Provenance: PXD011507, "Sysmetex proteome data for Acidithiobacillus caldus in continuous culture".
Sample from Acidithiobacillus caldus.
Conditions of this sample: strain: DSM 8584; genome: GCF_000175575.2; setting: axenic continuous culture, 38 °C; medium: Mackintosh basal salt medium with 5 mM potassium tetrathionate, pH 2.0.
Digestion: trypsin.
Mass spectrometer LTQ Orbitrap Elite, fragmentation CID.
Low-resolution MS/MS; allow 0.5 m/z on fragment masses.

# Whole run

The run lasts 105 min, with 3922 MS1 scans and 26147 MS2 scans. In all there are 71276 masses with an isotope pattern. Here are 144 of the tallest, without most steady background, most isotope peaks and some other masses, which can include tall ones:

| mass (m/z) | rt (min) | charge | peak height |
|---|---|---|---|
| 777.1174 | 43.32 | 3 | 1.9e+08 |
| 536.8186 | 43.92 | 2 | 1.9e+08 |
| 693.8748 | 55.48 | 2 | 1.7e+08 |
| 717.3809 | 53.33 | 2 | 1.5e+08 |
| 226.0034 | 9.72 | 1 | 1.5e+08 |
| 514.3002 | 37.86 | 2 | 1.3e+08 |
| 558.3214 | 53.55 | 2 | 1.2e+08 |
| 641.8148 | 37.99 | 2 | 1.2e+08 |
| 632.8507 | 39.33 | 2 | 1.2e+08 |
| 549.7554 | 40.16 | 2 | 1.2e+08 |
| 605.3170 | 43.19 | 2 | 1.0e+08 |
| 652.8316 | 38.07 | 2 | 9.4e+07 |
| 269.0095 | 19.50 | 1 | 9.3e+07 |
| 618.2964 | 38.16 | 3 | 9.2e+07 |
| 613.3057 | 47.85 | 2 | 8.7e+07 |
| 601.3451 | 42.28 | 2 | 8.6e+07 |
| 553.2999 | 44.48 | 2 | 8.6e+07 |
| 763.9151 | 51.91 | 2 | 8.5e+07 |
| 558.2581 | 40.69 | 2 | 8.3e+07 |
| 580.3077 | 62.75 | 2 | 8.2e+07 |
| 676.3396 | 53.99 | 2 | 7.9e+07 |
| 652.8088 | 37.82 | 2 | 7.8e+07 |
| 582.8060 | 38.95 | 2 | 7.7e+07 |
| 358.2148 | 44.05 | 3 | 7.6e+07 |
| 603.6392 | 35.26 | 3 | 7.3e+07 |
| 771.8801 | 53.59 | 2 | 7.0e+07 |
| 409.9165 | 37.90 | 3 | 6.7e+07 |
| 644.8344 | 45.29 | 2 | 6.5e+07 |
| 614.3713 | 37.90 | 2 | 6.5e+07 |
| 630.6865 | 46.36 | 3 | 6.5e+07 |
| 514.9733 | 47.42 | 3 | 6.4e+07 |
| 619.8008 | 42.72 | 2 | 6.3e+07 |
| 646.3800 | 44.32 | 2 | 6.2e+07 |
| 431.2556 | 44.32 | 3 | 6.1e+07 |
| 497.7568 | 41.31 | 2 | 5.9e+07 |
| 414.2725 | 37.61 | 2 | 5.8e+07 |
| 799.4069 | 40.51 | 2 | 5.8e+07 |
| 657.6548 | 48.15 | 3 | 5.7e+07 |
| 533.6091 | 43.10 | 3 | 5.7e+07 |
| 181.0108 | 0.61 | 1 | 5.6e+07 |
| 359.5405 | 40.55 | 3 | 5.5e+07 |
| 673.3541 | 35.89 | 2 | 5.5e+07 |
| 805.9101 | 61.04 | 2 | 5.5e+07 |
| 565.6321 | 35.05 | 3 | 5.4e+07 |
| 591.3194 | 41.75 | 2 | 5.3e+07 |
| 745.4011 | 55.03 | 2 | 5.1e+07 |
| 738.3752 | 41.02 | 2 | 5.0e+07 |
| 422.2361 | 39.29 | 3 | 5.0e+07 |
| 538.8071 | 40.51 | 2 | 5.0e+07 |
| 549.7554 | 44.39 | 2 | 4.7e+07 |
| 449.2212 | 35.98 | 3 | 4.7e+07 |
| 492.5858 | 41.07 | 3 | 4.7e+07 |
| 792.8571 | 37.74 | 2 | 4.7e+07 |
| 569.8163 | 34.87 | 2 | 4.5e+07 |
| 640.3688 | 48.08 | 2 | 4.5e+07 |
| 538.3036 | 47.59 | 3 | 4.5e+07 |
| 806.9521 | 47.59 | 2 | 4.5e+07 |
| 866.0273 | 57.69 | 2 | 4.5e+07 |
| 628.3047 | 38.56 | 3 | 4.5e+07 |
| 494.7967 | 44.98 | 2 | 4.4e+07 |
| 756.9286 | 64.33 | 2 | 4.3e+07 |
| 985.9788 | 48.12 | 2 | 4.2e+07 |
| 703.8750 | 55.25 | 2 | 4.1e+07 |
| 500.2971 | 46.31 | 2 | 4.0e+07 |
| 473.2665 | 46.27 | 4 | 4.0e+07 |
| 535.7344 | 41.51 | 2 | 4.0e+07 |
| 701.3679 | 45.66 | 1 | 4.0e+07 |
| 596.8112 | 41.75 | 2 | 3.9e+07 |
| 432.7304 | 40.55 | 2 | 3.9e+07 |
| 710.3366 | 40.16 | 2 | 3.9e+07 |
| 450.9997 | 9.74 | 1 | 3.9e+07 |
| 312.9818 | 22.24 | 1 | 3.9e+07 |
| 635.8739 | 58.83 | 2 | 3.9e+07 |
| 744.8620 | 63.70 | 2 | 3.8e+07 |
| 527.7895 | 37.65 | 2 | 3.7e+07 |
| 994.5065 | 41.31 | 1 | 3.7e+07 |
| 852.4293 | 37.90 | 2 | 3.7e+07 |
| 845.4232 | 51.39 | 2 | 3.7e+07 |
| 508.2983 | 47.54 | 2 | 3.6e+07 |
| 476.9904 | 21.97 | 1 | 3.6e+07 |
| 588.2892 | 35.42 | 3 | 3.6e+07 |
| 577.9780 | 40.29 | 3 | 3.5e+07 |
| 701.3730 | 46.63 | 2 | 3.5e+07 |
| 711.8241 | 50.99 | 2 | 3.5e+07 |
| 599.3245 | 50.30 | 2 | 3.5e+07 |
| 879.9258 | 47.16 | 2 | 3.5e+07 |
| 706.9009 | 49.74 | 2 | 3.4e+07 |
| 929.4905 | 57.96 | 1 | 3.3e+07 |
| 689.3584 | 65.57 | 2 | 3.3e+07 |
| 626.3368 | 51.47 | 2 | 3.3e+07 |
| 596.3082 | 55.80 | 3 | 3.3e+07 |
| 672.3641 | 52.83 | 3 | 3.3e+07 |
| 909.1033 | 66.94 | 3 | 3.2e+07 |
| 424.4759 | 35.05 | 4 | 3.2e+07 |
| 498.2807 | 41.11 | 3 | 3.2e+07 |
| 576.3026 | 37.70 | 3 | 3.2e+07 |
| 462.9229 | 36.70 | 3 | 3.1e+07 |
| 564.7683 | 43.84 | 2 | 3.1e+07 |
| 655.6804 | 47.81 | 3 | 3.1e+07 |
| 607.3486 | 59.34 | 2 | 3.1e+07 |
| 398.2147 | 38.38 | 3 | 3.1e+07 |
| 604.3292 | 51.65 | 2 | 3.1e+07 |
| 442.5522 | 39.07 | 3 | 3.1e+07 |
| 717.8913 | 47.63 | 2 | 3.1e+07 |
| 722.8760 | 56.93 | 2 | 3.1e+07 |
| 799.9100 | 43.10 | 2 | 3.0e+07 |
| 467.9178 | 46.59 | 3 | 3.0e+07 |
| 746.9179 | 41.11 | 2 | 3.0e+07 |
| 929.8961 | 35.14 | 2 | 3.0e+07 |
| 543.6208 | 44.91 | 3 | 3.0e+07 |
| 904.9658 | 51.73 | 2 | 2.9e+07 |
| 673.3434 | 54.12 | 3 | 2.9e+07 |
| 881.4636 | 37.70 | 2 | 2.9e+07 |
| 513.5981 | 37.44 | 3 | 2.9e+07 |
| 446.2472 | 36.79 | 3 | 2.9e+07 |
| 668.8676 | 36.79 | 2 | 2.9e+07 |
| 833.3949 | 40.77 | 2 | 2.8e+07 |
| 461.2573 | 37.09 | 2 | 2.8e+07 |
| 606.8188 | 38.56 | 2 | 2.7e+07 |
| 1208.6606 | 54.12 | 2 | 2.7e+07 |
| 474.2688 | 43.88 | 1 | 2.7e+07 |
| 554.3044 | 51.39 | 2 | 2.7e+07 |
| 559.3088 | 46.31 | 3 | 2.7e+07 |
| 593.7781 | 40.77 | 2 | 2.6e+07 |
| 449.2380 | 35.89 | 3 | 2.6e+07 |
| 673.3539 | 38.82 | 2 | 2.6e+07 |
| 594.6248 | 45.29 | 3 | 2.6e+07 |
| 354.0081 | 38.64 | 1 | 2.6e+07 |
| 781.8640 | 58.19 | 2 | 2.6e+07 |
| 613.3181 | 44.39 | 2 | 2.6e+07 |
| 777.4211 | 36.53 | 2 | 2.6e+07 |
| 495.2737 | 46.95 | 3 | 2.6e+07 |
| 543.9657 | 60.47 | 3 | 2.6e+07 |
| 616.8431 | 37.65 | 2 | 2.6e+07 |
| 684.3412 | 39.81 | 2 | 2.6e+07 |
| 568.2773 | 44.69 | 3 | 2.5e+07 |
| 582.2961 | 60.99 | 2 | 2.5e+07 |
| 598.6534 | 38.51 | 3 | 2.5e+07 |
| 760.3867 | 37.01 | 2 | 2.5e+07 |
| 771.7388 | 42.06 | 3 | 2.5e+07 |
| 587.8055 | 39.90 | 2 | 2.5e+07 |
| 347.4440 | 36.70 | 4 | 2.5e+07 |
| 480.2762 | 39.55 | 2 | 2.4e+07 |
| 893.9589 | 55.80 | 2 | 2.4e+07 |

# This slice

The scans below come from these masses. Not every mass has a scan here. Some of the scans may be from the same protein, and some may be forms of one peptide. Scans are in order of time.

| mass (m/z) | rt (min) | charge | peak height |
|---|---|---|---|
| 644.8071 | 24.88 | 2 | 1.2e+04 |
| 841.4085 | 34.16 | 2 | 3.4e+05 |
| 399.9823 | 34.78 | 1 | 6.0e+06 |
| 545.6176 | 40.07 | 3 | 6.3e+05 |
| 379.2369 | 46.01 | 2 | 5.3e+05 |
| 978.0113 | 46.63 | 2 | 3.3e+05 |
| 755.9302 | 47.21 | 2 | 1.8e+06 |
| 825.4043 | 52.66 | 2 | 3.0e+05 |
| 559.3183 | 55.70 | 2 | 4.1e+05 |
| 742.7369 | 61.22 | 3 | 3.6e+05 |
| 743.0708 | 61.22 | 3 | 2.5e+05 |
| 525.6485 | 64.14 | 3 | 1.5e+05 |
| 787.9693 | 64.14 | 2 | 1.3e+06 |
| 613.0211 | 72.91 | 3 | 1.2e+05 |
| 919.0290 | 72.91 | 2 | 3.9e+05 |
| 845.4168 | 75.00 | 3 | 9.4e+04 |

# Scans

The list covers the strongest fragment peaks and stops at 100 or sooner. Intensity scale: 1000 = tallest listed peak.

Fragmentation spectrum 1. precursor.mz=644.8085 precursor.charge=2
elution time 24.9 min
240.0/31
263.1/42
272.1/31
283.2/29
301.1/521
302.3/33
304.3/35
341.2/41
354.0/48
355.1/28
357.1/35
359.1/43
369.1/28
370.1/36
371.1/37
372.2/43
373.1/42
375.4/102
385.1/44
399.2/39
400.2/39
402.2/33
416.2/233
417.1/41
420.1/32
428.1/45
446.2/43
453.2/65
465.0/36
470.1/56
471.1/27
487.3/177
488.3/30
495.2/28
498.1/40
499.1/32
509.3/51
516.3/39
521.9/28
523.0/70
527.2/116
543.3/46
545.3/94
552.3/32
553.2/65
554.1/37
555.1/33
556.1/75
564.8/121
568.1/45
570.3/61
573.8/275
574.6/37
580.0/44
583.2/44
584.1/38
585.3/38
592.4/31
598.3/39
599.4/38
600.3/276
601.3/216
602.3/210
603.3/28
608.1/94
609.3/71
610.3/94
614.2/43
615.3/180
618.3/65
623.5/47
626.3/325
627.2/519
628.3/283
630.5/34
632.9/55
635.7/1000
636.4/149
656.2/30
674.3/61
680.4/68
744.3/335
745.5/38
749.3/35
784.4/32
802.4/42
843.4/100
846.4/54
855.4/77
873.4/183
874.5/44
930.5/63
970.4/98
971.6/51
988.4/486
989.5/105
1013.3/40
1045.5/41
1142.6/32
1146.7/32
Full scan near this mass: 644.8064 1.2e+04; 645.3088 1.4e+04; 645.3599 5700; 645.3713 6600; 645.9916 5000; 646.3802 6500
Fragment matches: 301.1 = y3, 416.2 = y4, 487.3 = y5, 615.3 = y6, 744.3 = y7, 843.4 = y8, 930.5 = y9, 1045.5 = y10, 573.8 = y11(2+), 359.1 = b4, 446.2 = b5, 545.3 = b6, 674.3 = b7, 802.4 = b8, 873.4 = b9, 988.4 = b10, 399.2 = y4-17, 598.3 = y6-17, 564.8 = y11-18(2+), 600.3 = y12-18(2+), 341.2 = b4-18, 428.1 = b5-18, 527.2 = b6-18, 656.2 = b7-18, 784.4 = b8-18, 855.4 = b9-18, 970.4 = b10-18, 635.7 = precursor-18(2+), 417.1 = y4+i, 488.3 = y5+i, 745.5 = y7+i, 874.5 = b9+i, 989.5 = b10+i
Ranked matches: {"AATDSVEQADPGK": "very strong, 99%"}
Protein: Transporter (BAE27_07970, A0A1E7YMU4)

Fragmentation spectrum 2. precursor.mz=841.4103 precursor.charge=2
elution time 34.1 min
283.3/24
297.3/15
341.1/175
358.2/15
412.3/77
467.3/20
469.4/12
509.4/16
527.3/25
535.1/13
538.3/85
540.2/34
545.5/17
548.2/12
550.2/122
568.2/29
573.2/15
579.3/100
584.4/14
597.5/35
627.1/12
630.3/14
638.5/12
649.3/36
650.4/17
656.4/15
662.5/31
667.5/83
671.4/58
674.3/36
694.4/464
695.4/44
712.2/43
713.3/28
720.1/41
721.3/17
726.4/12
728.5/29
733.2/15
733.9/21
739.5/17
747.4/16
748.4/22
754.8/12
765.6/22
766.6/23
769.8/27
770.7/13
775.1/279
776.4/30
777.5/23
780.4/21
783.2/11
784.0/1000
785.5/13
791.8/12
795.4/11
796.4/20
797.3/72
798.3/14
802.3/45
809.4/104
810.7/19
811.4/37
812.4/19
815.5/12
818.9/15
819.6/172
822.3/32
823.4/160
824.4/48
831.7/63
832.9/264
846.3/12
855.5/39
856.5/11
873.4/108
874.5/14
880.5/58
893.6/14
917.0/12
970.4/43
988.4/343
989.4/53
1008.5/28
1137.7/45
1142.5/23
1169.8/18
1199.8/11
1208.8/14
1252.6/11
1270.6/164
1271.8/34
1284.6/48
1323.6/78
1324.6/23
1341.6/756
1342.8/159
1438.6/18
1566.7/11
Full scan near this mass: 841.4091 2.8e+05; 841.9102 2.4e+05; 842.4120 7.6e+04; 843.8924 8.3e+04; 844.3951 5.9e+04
Compared with scan 1, this peptide measures about 393.20 Da heavier. Recurring here: scan 1's b7, b8, b9 and b10. Shifted by that mass: that scan's y3 to 694.4 (y7 here), y4 to 809.4 (y8 here), y5 to 880.5 (y9 here), y6 to 1008.5 (y10 here).
Fragment matches: 412.3 = y4, 540.2 = y5, 694.4 = y7, 809.4 = y8, 880.5 = y9, 1008.5 = y10, 674.3 = b7, 802.3 = b8, 873.4 = b9, 988.4 = b10, 1142.5 = b12, 1270.6 = b13, 1341.6 = b14, 671.4 = b14(2+), 784.0 = b16(2+), 579.3 = y6-18, 527.3 = b6-18, 855.5 = b9-18, 970.4 = b10-18, 775.1 = b16-18(2+), 341.1 = b4-18 or y3, 695.4 = y7+i, 874.5 = b9+i, 989.4 = b10+i, 1271.8 = b13+i, 1342.8 = b14+i
Ranked matches: {"AATDSVEQADPGKAPQP": "very strong, 99%"}
Protein: Transporter (BAE27_07970, A0A1E7YMU4)

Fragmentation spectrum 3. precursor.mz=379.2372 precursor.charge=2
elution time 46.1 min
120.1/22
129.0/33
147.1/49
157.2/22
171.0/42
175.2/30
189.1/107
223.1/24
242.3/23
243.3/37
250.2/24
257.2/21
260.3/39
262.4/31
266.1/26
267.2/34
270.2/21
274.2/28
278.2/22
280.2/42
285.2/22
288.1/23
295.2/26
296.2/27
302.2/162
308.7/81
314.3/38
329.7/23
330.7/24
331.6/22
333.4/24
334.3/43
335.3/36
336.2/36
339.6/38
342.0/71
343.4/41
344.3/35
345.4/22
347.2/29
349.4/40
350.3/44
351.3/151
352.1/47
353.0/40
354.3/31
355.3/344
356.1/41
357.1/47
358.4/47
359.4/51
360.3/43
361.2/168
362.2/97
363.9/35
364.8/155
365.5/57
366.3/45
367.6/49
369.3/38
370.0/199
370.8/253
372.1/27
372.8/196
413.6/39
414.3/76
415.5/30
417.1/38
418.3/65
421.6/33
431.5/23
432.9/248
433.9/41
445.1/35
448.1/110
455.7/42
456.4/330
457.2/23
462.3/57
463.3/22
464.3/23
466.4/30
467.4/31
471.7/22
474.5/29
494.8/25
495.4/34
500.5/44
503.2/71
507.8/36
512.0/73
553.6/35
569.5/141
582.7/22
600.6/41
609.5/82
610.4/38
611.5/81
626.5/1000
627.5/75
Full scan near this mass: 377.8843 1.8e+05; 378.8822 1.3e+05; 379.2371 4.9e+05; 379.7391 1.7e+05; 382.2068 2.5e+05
Fragment matches: 260.3 = y2, 359.4 = y3, 456.4 = y4, 569.5 = y5, 626.5 = y6, 189.1 = b2, 302.2 = b3, 611.5 = b6, 609.5 = y6-17, 457.2 = y4+i, 610.4 = y6-17+i, 627.5 = y6+i
Ranked matches: {"MGLPVLK": "very strong, 99%"}
Protein: DNA polymerase I (polA, A0A1E7YJU1)

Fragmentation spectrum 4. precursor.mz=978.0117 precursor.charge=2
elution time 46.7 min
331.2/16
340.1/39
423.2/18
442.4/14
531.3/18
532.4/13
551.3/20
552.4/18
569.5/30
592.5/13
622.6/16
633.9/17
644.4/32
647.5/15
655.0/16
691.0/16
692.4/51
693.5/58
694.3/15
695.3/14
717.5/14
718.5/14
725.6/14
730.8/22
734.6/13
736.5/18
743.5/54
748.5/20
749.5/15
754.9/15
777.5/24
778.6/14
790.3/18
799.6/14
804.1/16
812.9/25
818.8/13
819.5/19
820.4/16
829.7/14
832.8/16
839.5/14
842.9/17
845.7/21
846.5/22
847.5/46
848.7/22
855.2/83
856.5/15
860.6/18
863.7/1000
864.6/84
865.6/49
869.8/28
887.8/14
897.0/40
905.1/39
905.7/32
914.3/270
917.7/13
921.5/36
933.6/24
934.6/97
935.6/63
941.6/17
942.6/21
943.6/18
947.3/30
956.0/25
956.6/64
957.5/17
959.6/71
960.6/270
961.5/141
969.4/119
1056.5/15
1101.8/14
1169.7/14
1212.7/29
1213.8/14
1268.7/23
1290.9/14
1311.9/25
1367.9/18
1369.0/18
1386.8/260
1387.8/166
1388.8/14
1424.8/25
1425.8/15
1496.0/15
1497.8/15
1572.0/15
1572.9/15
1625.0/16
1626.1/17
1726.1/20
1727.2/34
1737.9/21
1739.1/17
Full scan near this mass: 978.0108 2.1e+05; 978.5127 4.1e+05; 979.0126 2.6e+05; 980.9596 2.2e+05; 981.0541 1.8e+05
Fragment matches: 644.4 = y6, 743.5 = y7, 1386.8 = y13, 1726.1 = y17, 863.7 = y17(2+), 914.3 = y18(2+), 569.5 = b6, 1212.7 = b12, 1424.8 = b14, 812.9 = b16(2+), 1737.9 = b17, 777.5 = y15-18(2+), 969.4 = precursor-18(2+), 1213.8 = b12+i, 1387.8 = y13+i, 1425.8 = b14+i, 1739.1 = b17+i
Ranked matches: {"KTPGGQPSTNEDVLAELAK": "very strong, 99%"}
Protein: DNA polymerase I (polA, A0A1E7YJU1)

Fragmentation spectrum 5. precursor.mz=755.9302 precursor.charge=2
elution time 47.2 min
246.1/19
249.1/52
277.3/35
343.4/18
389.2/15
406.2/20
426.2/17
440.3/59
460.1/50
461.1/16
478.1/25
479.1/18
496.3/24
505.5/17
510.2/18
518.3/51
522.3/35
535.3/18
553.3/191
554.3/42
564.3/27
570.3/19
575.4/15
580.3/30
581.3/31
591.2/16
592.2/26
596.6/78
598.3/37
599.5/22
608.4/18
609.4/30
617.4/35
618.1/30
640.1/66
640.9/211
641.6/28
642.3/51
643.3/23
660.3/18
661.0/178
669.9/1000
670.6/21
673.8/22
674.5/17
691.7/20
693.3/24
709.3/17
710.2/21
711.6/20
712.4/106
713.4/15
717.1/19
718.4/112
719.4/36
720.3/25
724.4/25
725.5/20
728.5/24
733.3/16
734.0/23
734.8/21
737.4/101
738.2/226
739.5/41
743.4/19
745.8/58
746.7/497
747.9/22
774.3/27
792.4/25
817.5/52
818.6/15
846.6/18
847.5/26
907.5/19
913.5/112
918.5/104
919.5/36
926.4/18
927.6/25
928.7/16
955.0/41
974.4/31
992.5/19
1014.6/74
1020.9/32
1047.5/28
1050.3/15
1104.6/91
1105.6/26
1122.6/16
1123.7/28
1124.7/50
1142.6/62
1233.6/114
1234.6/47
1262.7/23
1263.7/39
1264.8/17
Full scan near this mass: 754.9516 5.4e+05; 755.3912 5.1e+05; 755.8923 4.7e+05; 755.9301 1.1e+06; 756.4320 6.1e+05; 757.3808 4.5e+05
Fragment matches: 913.5 = y9, 1014.6 = y10, 1142.6 = y11, 669.9 = y13(2+), 598.3 = b6, 1124.7 = y11-18, 661.0 = y13-18(2+), 580.3 = b6-18, 581.3 = b6-17, 746.7 = precursor-18(2+)
Ranked matches: {"ATPVQTPVIIATGDK": "very strong, 99%"}
Protein: DNA polymerase I (polA, A0A1E7YJU1)

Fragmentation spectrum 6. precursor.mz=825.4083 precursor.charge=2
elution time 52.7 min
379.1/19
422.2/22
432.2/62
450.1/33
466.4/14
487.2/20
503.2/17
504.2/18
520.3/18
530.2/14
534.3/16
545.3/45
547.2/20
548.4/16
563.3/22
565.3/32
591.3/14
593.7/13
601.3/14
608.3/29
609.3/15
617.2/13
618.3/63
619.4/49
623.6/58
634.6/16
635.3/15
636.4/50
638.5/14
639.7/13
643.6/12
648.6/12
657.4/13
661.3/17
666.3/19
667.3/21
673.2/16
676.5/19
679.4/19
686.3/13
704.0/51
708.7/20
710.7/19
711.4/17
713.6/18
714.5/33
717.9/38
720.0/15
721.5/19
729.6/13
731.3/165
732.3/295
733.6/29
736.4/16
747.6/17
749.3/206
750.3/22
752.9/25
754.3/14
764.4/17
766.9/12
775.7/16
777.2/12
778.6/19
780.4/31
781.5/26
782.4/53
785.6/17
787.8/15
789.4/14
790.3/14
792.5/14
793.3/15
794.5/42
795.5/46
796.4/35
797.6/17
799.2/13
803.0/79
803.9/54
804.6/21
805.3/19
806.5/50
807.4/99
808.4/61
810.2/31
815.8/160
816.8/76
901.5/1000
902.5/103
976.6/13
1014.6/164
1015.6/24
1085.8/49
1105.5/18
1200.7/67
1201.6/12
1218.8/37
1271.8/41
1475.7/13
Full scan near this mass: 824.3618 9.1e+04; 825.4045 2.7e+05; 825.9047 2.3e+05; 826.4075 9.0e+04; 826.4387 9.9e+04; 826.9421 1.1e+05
Fragment matches: 545.3 = y4, 804.6 = y6, 901.5 = y7, 1014.6 = y8, 1271.8 = y11, 717.9 = y12(2+), 565.3 = b5, 749.3 = b7, 1218.8 = b11, 618.3 = b6-18, 731.3 = b7-18, 732.3 = b7-17, 422.2 = a4, 608.3 = a6, 750.3 = b7+i, 902.5 = y7+i, 1015.6 = y8+i
Ranked matches: {"NTYADALPQMIQER": "very strong, 99%"}
Protein: DNA polymerase I (polA, A0A1E7YJU1)

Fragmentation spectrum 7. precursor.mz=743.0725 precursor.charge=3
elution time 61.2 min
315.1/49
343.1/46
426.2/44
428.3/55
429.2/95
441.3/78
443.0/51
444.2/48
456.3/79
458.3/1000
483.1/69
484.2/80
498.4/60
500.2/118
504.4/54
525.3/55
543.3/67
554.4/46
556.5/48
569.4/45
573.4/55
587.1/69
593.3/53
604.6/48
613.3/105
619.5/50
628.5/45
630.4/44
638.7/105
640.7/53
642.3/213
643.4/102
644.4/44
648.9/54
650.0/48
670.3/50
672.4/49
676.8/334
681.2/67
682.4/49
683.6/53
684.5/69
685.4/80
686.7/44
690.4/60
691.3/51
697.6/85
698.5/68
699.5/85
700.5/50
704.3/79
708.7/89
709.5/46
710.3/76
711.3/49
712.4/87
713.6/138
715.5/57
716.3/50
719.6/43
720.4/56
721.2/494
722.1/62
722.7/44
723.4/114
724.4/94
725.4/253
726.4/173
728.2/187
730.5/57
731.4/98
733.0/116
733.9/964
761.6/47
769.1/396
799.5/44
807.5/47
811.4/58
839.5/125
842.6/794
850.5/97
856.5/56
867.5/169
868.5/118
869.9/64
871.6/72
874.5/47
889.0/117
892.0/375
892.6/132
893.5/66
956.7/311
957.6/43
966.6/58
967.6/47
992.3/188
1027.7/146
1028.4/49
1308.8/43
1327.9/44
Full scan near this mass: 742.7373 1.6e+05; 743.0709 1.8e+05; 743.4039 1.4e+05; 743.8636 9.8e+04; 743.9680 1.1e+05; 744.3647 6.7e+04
Fragment matches: 685.4 = y5, 628.5 = y10(2+), 676.8 = y11(2+), 733.9 = y12(2+), 769.1 = y13(2+), 842.6 = y14(2+), 892.0 = y15(2+), 956.7 = y16(2+), 992.3 = y17(2+), 1027.7 = y18(2+), 315.1 = b4, 543.3 = b6, 690.4 = b7, 874.5 = b9, 721.2 = b14(2+), 867.5 = y7-18, 426.2 = b5-18, 525.3 = b6-18, 856.5 = b9-18, 868.5 = y7-18+i
Ranked matches: {"ATAAEVFAIPLEQVTPEQRR as its M+1 isotope": "very strong, 99%"}
Protein: DNA polymerase I (polA, A0A1E7YJU1)

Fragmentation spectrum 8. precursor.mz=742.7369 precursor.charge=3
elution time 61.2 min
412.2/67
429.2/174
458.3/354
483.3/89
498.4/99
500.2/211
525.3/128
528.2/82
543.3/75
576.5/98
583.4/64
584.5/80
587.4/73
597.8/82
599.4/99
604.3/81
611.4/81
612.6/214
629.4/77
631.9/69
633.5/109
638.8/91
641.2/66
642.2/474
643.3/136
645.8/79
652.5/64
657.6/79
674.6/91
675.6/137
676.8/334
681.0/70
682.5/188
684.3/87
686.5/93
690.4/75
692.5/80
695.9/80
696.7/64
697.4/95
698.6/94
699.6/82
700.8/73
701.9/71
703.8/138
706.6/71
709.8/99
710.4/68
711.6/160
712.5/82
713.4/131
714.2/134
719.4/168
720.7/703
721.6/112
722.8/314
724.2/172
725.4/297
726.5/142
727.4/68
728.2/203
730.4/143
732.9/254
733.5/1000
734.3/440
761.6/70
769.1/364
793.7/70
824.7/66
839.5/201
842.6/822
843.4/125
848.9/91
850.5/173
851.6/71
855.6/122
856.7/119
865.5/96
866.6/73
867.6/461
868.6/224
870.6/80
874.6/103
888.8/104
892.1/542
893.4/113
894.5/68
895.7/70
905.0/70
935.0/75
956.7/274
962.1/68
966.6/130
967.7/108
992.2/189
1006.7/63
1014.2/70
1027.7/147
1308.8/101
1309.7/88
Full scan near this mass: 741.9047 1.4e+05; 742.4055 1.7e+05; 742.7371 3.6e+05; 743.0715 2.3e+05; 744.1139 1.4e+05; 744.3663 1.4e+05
Fragment matches: 676.8 = y11(2+), 733.5 = y12(2+), 769.1 = y13(2+), 842.6 = y14(2+), 892.1 = y15(2+), 956.7 = y16(2+), 992.2 = y17(2+), 1027.7 = y18(2+), 543.3 = b6, 690.4 = b7, 874.6 = b9, 720.7 = b14(2+), 525.3 = b6-18
Ranked matches: {"ATAAEVFAIPLEQVTPEQRR": "strong, 90%"}
Protein: DNA polymerase I (polA, A0A1E7YJU1)

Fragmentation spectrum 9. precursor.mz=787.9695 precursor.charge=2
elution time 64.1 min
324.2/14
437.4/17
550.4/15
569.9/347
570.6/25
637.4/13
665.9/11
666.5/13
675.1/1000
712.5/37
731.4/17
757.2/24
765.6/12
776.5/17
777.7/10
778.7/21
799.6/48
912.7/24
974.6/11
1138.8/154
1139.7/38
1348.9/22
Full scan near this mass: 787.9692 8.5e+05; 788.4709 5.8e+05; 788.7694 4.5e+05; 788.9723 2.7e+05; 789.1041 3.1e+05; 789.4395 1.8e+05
Fragment matches: 712.5 = y6, 799.6 = y7, 912.7 = y8, 1138.8 = y10, 569.9 = y10(2+), 1348.9 = y12, 675.1 = y12(2+), 437.4 = b4, 1139.7 = y10+i
Ranked matches: {"LIPLPELSPQQALR": "very strong, 99%"}
Protein: Transporter (BAE27_07970, A0A1E7YMU4)

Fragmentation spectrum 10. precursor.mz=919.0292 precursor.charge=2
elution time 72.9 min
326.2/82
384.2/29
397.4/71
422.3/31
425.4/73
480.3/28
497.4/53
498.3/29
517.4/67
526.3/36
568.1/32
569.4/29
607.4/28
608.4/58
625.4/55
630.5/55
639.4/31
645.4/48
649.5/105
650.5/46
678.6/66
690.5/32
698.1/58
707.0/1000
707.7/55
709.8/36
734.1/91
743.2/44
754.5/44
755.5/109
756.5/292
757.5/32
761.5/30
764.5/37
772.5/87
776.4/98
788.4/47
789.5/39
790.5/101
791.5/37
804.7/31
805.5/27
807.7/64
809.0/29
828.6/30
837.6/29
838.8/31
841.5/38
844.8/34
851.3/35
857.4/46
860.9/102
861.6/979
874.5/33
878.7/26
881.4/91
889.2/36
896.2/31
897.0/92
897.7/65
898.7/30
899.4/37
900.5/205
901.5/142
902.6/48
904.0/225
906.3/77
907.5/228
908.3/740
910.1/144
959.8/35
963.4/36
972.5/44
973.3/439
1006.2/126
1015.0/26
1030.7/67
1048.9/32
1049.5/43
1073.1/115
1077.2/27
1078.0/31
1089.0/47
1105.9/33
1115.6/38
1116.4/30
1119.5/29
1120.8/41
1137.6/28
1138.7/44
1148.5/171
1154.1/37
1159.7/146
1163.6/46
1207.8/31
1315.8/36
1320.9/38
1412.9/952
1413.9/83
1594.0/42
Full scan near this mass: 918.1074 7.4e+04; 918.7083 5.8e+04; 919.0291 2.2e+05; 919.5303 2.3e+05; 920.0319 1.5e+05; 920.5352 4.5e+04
Fragment matches: 517.4 = y5, 630.5 = y6, 1159.7 = y11, 1315.8 = y13, 1412.9 = y14, 707.0 = y14(2+), 756.5 = y15(2+), 326.2 = b3, 425.4 = b4, 678.6 = b7, 878.7 = b9, 1207.8 = b12, 1320.9 = b13, 649.5 = y13-18(2+), 790.5 = b8-17, 397.4 = a4, 910.1 = precursor-18(2+), 791.5 = b8-17+i, 1413.9 = y14+i
Ranked matches: {"LLVVPGVEADDVIGTLAR": "very strong, 99%"}
Protein: DNA polymerase I (polA, A0A1E7YJU1)

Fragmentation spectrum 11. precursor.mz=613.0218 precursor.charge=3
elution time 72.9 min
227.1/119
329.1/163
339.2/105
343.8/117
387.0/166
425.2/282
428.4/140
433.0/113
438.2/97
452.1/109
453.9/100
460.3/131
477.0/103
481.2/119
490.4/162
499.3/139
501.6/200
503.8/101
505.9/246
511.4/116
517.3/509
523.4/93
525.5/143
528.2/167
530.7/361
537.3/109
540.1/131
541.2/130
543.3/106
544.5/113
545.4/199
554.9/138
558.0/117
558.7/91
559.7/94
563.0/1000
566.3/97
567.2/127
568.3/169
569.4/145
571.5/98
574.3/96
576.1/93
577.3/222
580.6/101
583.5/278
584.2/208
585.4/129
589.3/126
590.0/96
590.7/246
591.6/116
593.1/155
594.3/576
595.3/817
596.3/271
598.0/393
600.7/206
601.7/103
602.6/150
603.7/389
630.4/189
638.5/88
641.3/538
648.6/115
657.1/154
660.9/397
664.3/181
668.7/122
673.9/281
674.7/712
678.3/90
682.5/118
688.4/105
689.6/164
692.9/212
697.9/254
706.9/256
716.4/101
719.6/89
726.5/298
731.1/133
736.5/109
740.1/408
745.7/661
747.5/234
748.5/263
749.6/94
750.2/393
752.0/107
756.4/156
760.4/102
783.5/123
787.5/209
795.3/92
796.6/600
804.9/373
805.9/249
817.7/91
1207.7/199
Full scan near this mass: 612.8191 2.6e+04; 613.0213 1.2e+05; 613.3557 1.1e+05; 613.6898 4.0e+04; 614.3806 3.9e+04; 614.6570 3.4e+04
The same neutral mass as scan 10, in a different charge state and at about the same time. Recurring here: scan 10's b4, b12, y5, y6, y14(2+) and y15(2+).
Fragment matches: 460.3 = y4, 517.3 = y5, 630.4 = y6, 580.6 = y11(2+), 706.9 = y14(2+), 756.4 = y15(2+), 227.1 = b2, 425.2 = b4, 554.9 = b11(2+), 1207.7 = b12, 660.9 = b13(2+), 689.6 = b14(2+), 740.1 = b15(2+), 796.6 = b16(2+), 595.3 = b12-18(2+)
Ranked matches: {"LLVVPGVEADDVIGTLAR": "strong, 90%"}
Protein: DNA polymerase I (polA, A0A1E7YJU1)

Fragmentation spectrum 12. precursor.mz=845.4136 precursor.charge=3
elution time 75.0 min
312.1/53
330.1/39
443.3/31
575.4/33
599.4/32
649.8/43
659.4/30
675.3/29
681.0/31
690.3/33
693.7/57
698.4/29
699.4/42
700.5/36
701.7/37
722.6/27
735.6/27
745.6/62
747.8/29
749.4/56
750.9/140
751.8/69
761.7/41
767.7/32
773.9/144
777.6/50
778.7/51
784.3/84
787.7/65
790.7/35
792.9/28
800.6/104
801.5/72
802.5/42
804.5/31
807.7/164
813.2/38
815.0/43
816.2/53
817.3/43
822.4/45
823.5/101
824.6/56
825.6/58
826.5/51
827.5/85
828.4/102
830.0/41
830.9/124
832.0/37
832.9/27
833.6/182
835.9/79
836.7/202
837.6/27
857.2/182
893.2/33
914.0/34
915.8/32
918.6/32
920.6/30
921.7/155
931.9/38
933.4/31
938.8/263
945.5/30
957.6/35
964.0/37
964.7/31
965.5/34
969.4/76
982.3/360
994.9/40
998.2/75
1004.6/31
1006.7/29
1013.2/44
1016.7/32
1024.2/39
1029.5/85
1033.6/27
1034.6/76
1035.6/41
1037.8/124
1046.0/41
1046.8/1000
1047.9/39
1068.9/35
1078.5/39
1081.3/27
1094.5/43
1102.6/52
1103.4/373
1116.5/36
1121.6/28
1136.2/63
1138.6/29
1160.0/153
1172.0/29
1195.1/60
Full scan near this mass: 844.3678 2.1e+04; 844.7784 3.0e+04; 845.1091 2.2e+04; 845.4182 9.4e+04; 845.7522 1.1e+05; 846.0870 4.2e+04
Fragment matches: 575.4 = y5, 690.3 = y6, 918.6 = y8, 750.9 = y14(2+), 807.7 = y15(2+), 857.2 = y16(2+), 938.8 = y17(2+), 982.3 = y18(2+), 1046.8 = y19(2+), 1103.4 = y20(2+), 1160.0 = y21(2+), 330.1 = b3, 443.3 = b4, 659.4 = b6, 822.4 = b7, 1034.6 = b9, 1035.6 = b9+i
Ranked matches: {"DTLLESYVLDSTAAHDLDSLAER": "very strong, 99%"}
Protein: DNA polymerase I (polA, A0A1E7YJU1)

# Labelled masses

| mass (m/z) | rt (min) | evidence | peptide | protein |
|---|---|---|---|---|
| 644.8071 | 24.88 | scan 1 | AATDSVEQADPGK | Transporter (A0A1E7YMU4) |
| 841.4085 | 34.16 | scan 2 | AATDSVEQADPGKAPQP | Transporter (A0A1E7YMU4) |
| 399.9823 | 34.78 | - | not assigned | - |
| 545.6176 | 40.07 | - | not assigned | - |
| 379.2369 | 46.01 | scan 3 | MGLPVLK | polA |
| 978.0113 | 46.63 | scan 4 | KTPGGQPSTNEDVLAELAK | polA |
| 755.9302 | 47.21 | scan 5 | ATPVQTPVIIATGDK | polA |
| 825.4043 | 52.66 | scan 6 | NTYADALPQMIQER | polA |
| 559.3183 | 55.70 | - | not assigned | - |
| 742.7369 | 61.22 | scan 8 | ATAAEVFAIPLEQVTPEQRR | polA |
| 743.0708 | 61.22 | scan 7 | ATAAEVFAIPLEQVTPEQRR as its M+1 isotope | polA |
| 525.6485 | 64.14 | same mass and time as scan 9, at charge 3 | LIPLPELSPQQALR | Transporter (A0A1E7YMU4) |
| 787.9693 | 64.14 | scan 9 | LIPLPELSPQQALR | Transporter (A0A1E7YMU4) |
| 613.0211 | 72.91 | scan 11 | LLVVPGVEADDVIGTLAR | polA |
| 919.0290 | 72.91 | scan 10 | LLVVPGVEADDVIGTLAR | polA |
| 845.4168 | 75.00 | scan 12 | DTLLESYVLDSTAAHDLDSLAER | polA |

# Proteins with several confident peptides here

- Scans 1, 2 and 9: 3 peptides of Transporter (BAE27_07970, A0A1E7YMU4). These scans cover residues 195-208 and 230-246 of its 246 residues.
- Scans 3, 4, 5, 6, 7, 8, 10, 11 and 12: 7 peptides of DNA polymerase I (polA, A0A1E7YJU1). These scans cover residues 103-135, 406-428, 558-583, 602-615 and 700-719 of its 894 residues.